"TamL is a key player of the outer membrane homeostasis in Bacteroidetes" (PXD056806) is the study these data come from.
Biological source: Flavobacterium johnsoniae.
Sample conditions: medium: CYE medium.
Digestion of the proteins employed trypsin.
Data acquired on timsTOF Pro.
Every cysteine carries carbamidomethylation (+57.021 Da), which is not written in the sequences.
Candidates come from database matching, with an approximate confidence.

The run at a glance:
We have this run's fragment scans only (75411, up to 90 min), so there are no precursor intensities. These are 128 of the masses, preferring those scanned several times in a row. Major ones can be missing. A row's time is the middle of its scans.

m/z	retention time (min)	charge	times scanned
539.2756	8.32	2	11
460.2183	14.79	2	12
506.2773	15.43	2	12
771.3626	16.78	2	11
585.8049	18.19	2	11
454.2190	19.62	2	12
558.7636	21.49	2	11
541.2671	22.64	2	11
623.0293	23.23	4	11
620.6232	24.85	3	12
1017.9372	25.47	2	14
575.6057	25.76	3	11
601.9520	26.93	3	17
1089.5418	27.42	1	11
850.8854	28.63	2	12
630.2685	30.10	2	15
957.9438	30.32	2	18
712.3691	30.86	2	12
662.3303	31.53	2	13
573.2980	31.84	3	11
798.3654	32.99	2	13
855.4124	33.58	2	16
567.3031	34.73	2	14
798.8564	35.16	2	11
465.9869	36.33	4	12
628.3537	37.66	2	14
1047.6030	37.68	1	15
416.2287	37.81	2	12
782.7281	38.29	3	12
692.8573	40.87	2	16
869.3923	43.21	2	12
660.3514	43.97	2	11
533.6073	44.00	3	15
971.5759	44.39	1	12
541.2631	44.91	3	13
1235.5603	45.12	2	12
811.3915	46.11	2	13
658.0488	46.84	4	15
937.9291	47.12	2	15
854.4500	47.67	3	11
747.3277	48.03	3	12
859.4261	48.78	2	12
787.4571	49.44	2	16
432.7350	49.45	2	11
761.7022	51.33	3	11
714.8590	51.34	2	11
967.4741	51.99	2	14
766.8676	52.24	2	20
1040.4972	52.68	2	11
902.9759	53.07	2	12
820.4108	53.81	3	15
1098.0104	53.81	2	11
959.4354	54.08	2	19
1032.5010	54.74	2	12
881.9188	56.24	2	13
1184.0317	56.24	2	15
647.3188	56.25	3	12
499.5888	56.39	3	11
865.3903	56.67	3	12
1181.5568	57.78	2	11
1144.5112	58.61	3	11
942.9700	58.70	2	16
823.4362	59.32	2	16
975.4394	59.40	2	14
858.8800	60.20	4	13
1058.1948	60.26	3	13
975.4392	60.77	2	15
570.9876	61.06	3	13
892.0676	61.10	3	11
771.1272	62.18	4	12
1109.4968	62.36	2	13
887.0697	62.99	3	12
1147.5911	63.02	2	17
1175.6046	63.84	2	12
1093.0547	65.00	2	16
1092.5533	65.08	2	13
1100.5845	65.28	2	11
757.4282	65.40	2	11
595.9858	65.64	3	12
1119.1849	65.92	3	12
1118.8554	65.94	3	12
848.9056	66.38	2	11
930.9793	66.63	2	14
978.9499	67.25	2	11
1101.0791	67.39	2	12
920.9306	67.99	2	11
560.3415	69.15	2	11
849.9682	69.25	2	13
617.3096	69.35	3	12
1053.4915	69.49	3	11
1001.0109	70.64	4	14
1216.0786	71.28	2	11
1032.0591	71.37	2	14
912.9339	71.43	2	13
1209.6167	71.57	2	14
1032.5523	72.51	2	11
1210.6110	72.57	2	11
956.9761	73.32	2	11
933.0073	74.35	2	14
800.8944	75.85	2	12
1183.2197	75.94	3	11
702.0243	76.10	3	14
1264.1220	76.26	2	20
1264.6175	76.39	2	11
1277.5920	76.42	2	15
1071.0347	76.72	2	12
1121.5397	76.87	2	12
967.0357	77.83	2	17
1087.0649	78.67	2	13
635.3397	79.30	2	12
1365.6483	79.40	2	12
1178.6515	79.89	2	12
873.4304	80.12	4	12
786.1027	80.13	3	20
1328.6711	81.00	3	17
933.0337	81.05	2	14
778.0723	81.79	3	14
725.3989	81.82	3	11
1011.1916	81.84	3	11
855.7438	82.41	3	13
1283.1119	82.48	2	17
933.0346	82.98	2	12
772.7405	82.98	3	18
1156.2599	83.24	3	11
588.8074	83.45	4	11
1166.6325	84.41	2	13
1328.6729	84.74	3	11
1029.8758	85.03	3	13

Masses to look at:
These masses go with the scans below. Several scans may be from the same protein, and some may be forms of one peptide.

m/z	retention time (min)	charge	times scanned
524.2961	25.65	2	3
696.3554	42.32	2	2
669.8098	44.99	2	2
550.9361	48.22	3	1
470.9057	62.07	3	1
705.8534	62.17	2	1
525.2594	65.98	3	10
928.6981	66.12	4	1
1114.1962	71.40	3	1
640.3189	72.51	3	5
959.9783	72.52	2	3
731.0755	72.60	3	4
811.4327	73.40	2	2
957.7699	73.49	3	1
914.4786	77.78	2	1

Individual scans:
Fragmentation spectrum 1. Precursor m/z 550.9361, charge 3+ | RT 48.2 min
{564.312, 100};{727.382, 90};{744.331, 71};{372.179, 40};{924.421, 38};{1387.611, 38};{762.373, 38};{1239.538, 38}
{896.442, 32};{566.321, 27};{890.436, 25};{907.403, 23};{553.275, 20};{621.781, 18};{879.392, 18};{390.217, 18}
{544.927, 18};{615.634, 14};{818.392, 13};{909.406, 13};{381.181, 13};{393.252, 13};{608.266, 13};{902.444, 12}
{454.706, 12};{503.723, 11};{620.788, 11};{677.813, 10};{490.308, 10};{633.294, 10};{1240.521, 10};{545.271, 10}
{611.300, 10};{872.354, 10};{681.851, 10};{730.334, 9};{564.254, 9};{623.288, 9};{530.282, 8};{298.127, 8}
Interpreted peaks: 372.179 -> b6-H2O++, 381.181 -> b6++, 393.252 -> y3, 544.927 -> p-H2O+++, 564.254 -> b9-NH3++, 564.312 -> y5, 727.382 -> y6, 744.331 -> b6-NH3, 890.436 -> y7, 907.403 -> b7-NH3, 924.421 -> b7, 1240.521 -> b10-H2O, 1387.611 -> b11-H2O
ID: QYRPTDYYGNFVK (confidence 90%)

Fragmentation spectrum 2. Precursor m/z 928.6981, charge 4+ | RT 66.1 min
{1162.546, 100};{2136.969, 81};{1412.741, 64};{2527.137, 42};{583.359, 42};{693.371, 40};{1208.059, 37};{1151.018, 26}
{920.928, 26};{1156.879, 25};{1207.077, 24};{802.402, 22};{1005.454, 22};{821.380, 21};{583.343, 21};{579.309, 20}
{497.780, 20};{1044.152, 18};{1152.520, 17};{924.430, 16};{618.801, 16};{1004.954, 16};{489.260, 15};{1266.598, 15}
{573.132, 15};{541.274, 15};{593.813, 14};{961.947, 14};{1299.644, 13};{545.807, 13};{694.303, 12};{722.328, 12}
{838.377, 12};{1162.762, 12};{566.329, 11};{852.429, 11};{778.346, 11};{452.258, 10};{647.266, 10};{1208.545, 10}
Interpreted peaks: 452.258 -> b4-H2O, 566.329 -> b5-NH3, 583.359 -> b5, 722.328 -> y11++, 778.346 -> y12-NH3++, 852.429 -> b14++, 924.430 -> p-NH3++++, 1004.954 -> y16++, 1005.454 -> y16++ isotope, 1207.077 -> y19++, 1208.059 -> b20-NH3++, 1299.644 -> b11, 1412.741 -> b12, 2136.969 -> y17, 2527.137 -> y20
ID: NINKLPNNNYNLYQSSYVEYNWSNNFKNEK (confidence 60%)

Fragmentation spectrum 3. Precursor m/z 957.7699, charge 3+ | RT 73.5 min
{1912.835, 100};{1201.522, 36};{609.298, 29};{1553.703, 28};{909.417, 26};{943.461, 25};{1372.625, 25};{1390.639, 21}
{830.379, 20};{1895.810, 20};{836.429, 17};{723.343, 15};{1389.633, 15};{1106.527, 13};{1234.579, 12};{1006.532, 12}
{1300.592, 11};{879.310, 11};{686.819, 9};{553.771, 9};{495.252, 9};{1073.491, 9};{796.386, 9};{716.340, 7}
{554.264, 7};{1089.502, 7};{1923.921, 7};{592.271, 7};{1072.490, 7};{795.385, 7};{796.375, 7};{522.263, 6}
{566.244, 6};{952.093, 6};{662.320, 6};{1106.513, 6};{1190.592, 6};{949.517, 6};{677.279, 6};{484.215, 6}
Interpreted peaks: 522.263 -> y4, 592.271 -> y5-NH3, 609.298 -> y5, 716.340 -> b6, 795.385 -> y6, 830.379 -> b7, 909.417 -> y7, 943.461 -> b8, 952.093 -> p-NH3+++, 1072.490 -> y8, 1089.502 -> b9-NH3, 1106.527 -> b9, 1201.522 -> y9, 1234.579 -> b10, 1300.592 -> y10, 1390.639 -> b12-H2O, 1553.703 -> b13-H2O
ID: LPNNNYNLYQSSYVEYNWSNNFK (confidence 99%)

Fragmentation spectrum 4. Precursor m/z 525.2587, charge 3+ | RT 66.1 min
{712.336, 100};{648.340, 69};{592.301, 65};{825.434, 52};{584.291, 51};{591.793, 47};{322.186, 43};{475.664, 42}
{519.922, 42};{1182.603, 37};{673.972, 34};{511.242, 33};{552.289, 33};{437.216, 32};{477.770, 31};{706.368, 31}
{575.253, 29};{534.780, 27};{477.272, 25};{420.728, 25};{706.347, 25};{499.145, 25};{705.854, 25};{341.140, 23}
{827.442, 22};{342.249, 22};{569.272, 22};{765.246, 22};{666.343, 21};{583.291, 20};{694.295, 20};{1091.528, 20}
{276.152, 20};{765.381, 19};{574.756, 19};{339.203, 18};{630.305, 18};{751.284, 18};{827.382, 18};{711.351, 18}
Interpreted peaks: 322.186 -> y2, 437.216 -> y3, 477.272 -> y7++, 534.780 -> y8++, 569.272 -> b9++, 583.291 -> y9-NH3++, 584.291 -> y4, 591.793 -> y9++, 648.340 -> y10++, 705.854 -> y11++, 712.336 -> y5, 825.434 -> y6, 1182.603 -> y9
ID: YDLNDKIQFDFR (confidence 99%)

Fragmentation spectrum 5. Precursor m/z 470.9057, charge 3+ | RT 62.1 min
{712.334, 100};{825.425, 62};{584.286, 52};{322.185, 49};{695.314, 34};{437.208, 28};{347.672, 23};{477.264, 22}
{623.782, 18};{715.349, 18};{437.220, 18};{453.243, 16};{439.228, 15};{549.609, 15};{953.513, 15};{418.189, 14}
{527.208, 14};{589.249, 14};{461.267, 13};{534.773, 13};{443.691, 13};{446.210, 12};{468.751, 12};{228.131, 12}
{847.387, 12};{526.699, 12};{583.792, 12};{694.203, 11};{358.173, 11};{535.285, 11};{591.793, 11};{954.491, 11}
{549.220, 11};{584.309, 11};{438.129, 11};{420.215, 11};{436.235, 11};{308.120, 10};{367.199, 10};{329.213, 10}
Relative to scan 4, the neutral mass is about 163.06 Da lighter. The peaks in common include that scan's y2, y3, y4, y5, y6, y7++, y8++ and y9++.
Interpreted peaks: 228.131 -> int(LN), 322.185 -> y2, 347.672 -> y5-H2O++, 437.208 -> y3, 468.751 -> y7-NH3++, 477.264 -> y7++, 534.773 -> y8++, 584.286 -> y4, 591.793 -> y9++, 695.314 -> y5-NH3, 712.334 -> y5, 825.425 -> y6, 953.513 -> y7
ID: DLNDKIQFDFR (confidence 99%)

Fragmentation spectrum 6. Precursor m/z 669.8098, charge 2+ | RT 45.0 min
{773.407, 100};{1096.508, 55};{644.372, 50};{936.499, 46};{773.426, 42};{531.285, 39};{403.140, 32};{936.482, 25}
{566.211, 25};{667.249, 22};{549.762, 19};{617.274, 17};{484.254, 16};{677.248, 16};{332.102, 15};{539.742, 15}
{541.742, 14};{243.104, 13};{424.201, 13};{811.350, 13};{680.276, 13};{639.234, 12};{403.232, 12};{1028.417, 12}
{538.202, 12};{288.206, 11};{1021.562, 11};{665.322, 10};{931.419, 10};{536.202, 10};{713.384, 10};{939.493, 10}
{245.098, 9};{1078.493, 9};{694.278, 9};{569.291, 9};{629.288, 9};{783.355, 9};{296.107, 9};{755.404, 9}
Interpreted peaks: 243.104 -> b4, 288.206 -> y2, 403.140 -> b5, 403.232 -> y3, 531.285 -> y4, 539.742 -> y8-H2O++, 566.211 -> b6, 644.372 -> y5, 677.248 -> b7-H2O, 755.404 -> y6-H2O, 773.407 -> y6, 936.482 -> y7, 1078.493 -> y8-H2O, 1096.508 -> y8
ID: GGGACYELQDLR (confidence 99%)

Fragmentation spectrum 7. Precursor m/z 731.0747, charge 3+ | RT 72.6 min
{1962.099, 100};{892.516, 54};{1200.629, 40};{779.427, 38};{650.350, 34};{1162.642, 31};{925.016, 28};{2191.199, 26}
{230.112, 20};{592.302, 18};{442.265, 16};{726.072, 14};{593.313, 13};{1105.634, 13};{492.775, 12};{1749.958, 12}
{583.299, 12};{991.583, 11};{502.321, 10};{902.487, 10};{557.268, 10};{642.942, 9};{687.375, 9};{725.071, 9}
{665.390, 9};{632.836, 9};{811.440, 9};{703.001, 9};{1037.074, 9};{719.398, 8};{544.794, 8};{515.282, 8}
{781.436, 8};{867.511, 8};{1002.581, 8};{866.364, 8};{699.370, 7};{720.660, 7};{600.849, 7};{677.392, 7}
Interpreted peaks: 230.112 -> b2, 442.265 -> b4, 502.321 -> y4, 515.282 -> b9++, 544.794 -> y9-NH3++, 592.302 -> b11-NH3++, 650.350 -> b12++, 665.390 -> y5, 725.071 -> p-H2O+++, 779.427 -> y6, 811.440 -> y14++, 892.516 -> y7, 925.016 -> y16++, 991.583 -> y8, 1037.074 -> y18-NH3++, 1105.634 -> y9, 1162.642 -> y10, 1200.629 -> b11, 1749.958 -> y15, 1962.099 -> y17, 2191.199 -> p
ID: TQIVKPAQYGNVINYLEIK (confidence 99%)

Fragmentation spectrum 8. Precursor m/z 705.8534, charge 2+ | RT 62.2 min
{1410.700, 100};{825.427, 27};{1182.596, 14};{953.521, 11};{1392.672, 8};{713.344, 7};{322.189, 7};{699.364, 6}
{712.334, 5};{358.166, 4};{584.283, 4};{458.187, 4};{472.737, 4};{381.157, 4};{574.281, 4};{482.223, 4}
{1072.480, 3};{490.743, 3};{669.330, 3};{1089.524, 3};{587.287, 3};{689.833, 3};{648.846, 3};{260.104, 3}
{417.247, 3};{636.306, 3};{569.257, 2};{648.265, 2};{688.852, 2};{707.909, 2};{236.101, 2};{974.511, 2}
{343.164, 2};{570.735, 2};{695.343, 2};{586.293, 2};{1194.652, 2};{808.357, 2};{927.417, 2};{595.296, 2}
The same neutral mass as scan 5, in a different charge state and at about the same time. Shared peaks include that scan's y2, y4, y5, y6 and y7.
Interpreted peaks: 322.189 -> y2, 343.164 -> b3, 458.187 -> b4, 569.257 -> b5-NH3, 584.283 -> y4, 586.293 -> b5, 699.364 -> b6, 712.334 -> y5, 825.427 -> y6, 953.521 -> y7, 974.511 -> b8, 1072.480 -> b9-NH3, 1089.524 -> b9, 1182.596 -> y9, 1410.700 -> p
ID: DLNDKIQFDFR (confidence 99%)

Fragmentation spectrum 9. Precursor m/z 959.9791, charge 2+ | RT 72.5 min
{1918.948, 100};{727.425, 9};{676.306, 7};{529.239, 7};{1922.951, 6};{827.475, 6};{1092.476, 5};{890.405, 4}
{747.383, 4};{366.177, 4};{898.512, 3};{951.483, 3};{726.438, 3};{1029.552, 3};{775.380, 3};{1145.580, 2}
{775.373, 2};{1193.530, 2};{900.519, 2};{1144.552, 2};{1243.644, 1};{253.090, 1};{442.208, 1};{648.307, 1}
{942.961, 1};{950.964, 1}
Interpreted peaks: 253.090 -> b2, 366.177 -> b3, 529.239 -> b4, 676.306 -> b5, 747.383 -> a6, 775.380 -> b6, 827.475 -> y8, 890.405 -> b7, 898.512 -> y9, 950.964 -> p-H2O++, 1029.552 -> y10, 1092.476 -> b9, 1193.530 -> b10, 1243.644 -> y12, 1918.948 -> p
ID: DHLYFVDMATPAQAALR (confidence 99%)

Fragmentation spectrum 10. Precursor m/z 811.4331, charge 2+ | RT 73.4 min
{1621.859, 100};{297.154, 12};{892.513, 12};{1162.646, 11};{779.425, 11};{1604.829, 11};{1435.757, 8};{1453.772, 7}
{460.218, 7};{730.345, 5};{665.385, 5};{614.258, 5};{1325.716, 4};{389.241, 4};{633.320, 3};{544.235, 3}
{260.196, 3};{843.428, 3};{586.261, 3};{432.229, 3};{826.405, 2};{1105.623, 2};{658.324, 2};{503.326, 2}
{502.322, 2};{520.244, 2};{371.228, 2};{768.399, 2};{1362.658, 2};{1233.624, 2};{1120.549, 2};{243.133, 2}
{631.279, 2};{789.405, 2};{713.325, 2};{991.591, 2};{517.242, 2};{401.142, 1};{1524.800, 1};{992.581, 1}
Relative to scan 7, this peptide measures about 569.35 Da lighter. The peaks in common include that scan's y4, y5, y6, y7, y8, y9 and y10. Shifted by that mass: scan 7's b11 to 631.279 (b6 here).
Interpreted peaks: 243.133 -> int(LE), 260.196 -> y2, 297.154 -> b3, 371.228 -> y3-H2O, 389.241 -> y3, 460.218 -> b4, 502.322 -> y4, 517.242 -> b5, 614.258 -> b6-NH3, 631.279 -> b6, 665.385 -> y5, 713.325 -> b7-NH3, 730.345 -> b7, 779.425 -> y6, 826.405 -> b8-NH3, 843.428 -> b8, 892.513 -> y7, 991.591 -> y8, 1105.623 -> y9, 1120.549 -> b10, 1162.646 -> y10, 1233.624 -> b11, 1325.716 -> y11, 1362.658 -> b12, 1435.757 -> y12-H2O, 1453.772 -> y12, 1524.800 -> y13, 1621.859 -> p
ID: PAQYGNVINYLEIK (confidence 99%)

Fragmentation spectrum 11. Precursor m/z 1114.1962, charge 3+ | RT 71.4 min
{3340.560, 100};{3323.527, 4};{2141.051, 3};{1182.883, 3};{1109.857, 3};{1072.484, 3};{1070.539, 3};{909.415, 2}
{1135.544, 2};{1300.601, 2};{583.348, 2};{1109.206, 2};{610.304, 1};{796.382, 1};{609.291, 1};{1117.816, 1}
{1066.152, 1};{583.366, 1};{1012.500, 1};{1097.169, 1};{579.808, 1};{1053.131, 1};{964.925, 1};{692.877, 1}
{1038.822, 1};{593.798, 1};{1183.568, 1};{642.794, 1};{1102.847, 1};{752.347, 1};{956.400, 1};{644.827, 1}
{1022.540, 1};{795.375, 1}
Against scan 3, this peptide measures about 469.28 Da heavier. The peaks in common include scan 3's y5, y6, y7, y8 and y10.
Interpreted peaks: 583.348 -> b5, 609.291 -> y5, 795.375 -> y6, 909.415 -> y7, 956.400 -> y15-NH3++, 964.925 -> y15++, 1022.540 -> b9, 1070.539 -> b18++, 1072.484 -> y8, 1300.601 -> y10, 3340.560 -> p
ID: NINKLPNNNYNLYQSSYVEYNWSNNFK (confidence 90%)

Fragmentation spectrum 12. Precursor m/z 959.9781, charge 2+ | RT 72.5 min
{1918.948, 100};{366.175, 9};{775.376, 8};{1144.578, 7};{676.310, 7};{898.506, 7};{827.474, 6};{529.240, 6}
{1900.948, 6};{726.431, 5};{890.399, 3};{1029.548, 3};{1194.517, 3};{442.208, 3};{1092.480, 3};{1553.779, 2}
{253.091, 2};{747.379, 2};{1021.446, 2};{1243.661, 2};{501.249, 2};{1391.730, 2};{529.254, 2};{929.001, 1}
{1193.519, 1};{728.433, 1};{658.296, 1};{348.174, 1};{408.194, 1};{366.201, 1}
The same precursor as scan 9 and at about the same time. Recurring here: that scan's b6, b7, b9, b10, y8, y9, y10 and y12.
Interpreted peaks: 253.091 -> b2, 366.175 -> b3, 501.249 -> a4, 529.240 -> b4, 658.296 -> b5-H2O, 676.310 -> b5, 726.431 -> y7, 747.379 -> a6, 775.376 -> b6, 827.474 -> y8, 890.399 -> b7, 898.506 -> y9, 1021.446 -> b8, 1029.548 -> y10, 1092.480 -> b9, 1144.578 -> y11, 1193.519 -> b10, 1243.661 -> y12, 1553.779 -> y14, 1918.948 -> p
ID: DHLYFVDMATPAQAALR (confidence 99%)

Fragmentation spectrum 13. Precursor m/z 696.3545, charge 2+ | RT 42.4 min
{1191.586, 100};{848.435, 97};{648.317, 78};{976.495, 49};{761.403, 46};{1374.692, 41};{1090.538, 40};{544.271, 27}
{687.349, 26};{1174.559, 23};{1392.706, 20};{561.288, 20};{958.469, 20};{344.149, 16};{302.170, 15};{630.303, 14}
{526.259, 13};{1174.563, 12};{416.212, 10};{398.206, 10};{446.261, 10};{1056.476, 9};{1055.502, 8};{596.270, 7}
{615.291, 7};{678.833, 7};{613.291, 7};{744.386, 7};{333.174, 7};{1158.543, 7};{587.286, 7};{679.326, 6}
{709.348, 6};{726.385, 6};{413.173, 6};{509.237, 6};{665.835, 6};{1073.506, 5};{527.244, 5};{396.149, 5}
Interpreted peaks: 302.170 -> b3, 333.174 -> y3, 398.206 -> b4-H2O, 416.212 -> b4, 446.261 -> y4, 526.259 -> b5-H2O, 527.244 -> b5-NH3, 544.271 -> b5, 561.288 -> y5, 587.286 -> y11-H2O++, 613.291 -> b6-H2O, 630.303 -> y6-H2O, 648.317 -> y6, 687.349 -> p-H2O++, 726.385 -> b7-H2O, 744.386 -> b7, 761.403 -> y7, 848.435 -> y8, 976.495 -> y9, 1073.506 -> y10-NH3, 1090.538 -> y10, 1174.559 -> b11, 1191.586 -> y11
ID: SITNQSLSDLDAK (confidence 99%)

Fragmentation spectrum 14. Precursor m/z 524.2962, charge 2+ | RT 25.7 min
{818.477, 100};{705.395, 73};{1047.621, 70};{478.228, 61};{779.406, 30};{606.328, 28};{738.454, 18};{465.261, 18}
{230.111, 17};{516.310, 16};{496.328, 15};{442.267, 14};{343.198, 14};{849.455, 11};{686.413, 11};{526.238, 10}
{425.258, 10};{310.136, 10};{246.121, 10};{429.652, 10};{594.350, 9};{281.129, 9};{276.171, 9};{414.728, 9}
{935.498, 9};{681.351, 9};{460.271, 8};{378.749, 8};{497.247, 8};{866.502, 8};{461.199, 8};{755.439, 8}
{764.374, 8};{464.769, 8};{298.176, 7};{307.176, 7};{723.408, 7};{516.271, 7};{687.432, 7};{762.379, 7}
Against scan 7, the neutral mass is about 1143.62 Da lighter. Recurring here: that scan's b2 and b4. Moved by the same mass: scan 7's y15 to 606.328 (y5 here), y17 to 818.477 (y7 here).
Interpreted peaks: 230.111 -> b2, 310.136 -> y2, 343.198 -> b3, 442.267 -> b4, 461.199 -> y4-NH3, 465.261 -> y8-NH3++, 478.228 -> y4, 606.328 -> y5, 705.395 -> y6, 738.454 -> b7, 818.477 -> y7, 866.502 -> b8
ID: TQIVKPAQY (confidence 99%)

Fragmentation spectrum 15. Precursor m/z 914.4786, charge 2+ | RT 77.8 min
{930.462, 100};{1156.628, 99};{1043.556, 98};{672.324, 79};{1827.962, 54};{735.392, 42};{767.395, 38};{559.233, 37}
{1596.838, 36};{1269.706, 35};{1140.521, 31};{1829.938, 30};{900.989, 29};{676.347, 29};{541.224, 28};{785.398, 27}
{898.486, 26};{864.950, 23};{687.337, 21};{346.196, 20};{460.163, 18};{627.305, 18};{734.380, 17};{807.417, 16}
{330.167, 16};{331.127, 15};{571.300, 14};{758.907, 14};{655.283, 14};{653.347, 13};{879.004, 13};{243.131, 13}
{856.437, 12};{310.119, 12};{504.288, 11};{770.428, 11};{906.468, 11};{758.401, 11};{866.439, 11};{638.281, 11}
Interpreted peaks: 243.131 -> int(EL), 330.167 -> int(SEL), 460.163 -> int(DQSE), 504.288 -> y4-H2O, 541.224 -> b5-H2O, 559.233 -> b5, 655.283 -> b6-NH3, 672.324 -> b6, 734.380 -> y6, 767.395 -> b7-H2O, 785.398 -> b7, 807.417 -> y14++, 856.437 -> y15-NH3++, 864.950 -> y15++, 898.486 -> b8, 930.462 -> y8, 1043.556 -> y9, 1156.628 -> y10, 1269.706 -> y11, 1596.838 -> y14-NH3
ID: VDQSELILN(-17.03)VPDFVTR (confidence 40%)

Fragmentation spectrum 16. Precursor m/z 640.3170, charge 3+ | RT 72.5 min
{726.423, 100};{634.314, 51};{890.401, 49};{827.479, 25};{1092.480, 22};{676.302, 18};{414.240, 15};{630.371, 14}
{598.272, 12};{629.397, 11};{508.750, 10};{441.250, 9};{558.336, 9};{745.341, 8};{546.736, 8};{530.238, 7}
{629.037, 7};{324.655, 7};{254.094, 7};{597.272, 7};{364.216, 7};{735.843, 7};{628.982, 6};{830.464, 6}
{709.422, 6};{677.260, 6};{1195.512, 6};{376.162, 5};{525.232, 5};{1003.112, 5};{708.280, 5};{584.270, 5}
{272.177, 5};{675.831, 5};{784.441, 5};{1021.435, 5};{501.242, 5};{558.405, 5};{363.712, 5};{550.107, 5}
The same neutral mass as scan 12, at another charge and at about the same time. Shared peaks include that scan's b5, b7, b8, b9, y7 and y8.
Interpreted peaks: 363.712 -> y7++, 414.240 -> y8++, 441.250 -> y9-NH3++, 525.232 -> int(YFVD), 546.736 -> b9++, 558.336 -> y5, 597.272 -> b10++, 634.314 -> p-H2O+++, 676.302 -> b5, 726.423 -> y7, 745.341 -> b13++, 827.479 -> y8, 890.401 -> b7, 1021.435 -> b8, 1092.480 -> b9
ID: DHLYFVDMATPAQAALR (confidence 90%)

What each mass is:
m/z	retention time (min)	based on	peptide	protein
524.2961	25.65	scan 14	TQIVKPAQY	Porin (A5FIK3)
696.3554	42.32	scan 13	SITNQSLSDLDAK	Porin (A5FIK3)
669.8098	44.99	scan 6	GGGACYELQDLR	L-threonine aldolase (A0A1M7BE39)
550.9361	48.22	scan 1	QYRPTDYYGNFVK	DUF4393 domain-containing protein (A5FBW8)
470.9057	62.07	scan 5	DLNDKIQFDFR	Porin (A5FIK3)
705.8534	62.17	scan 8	DLNDKIQFDFR	Porin (A5FIK3)
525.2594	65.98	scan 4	YDLNDKIQFDFR	Porin (A5FIK3)
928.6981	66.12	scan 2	NINKLPNNNYNLYQSSYVEYNWSNNFKNEK (uncertain)	Porin (A5FIK3), if the peptide is right
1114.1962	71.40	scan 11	NINKLPNNNYNLYQSSYVEYNWSNNFK	Porin (A5FIK3)
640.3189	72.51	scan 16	DHLYFVDMATPAQAALR	Porin (A5FIK3)
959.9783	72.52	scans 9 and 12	DHLYFVDMATPAQAALR	Porin (A5FIK3)
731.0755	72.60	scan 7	TQIVKPAQYGNVINYLEIK	Porin (A5FIK3)
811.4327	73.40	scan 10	PAQYGNVINYLEIK	Porin (A5FIK3)
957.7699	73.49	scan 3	LPNNNYNLYQSSYVEYNWSNNFK	Porin (A5FIK3)
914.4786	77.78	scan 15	VDQSELILN(-17.03)VPDFVTR (only a guess)	Porin (A5FIK3), if the peptide is right

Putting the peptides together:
- Scans 3, 4, 5, 7, 8, 9, 10, 11, 12, 13, 14 and 16: 9 peptides of Porin (Fjoh_1926, A5FIK3). These scans cover residues 398-410, 413-424, 427-453 and 480-515 of its 657 residues. Scans 2 and 15 may belong here too.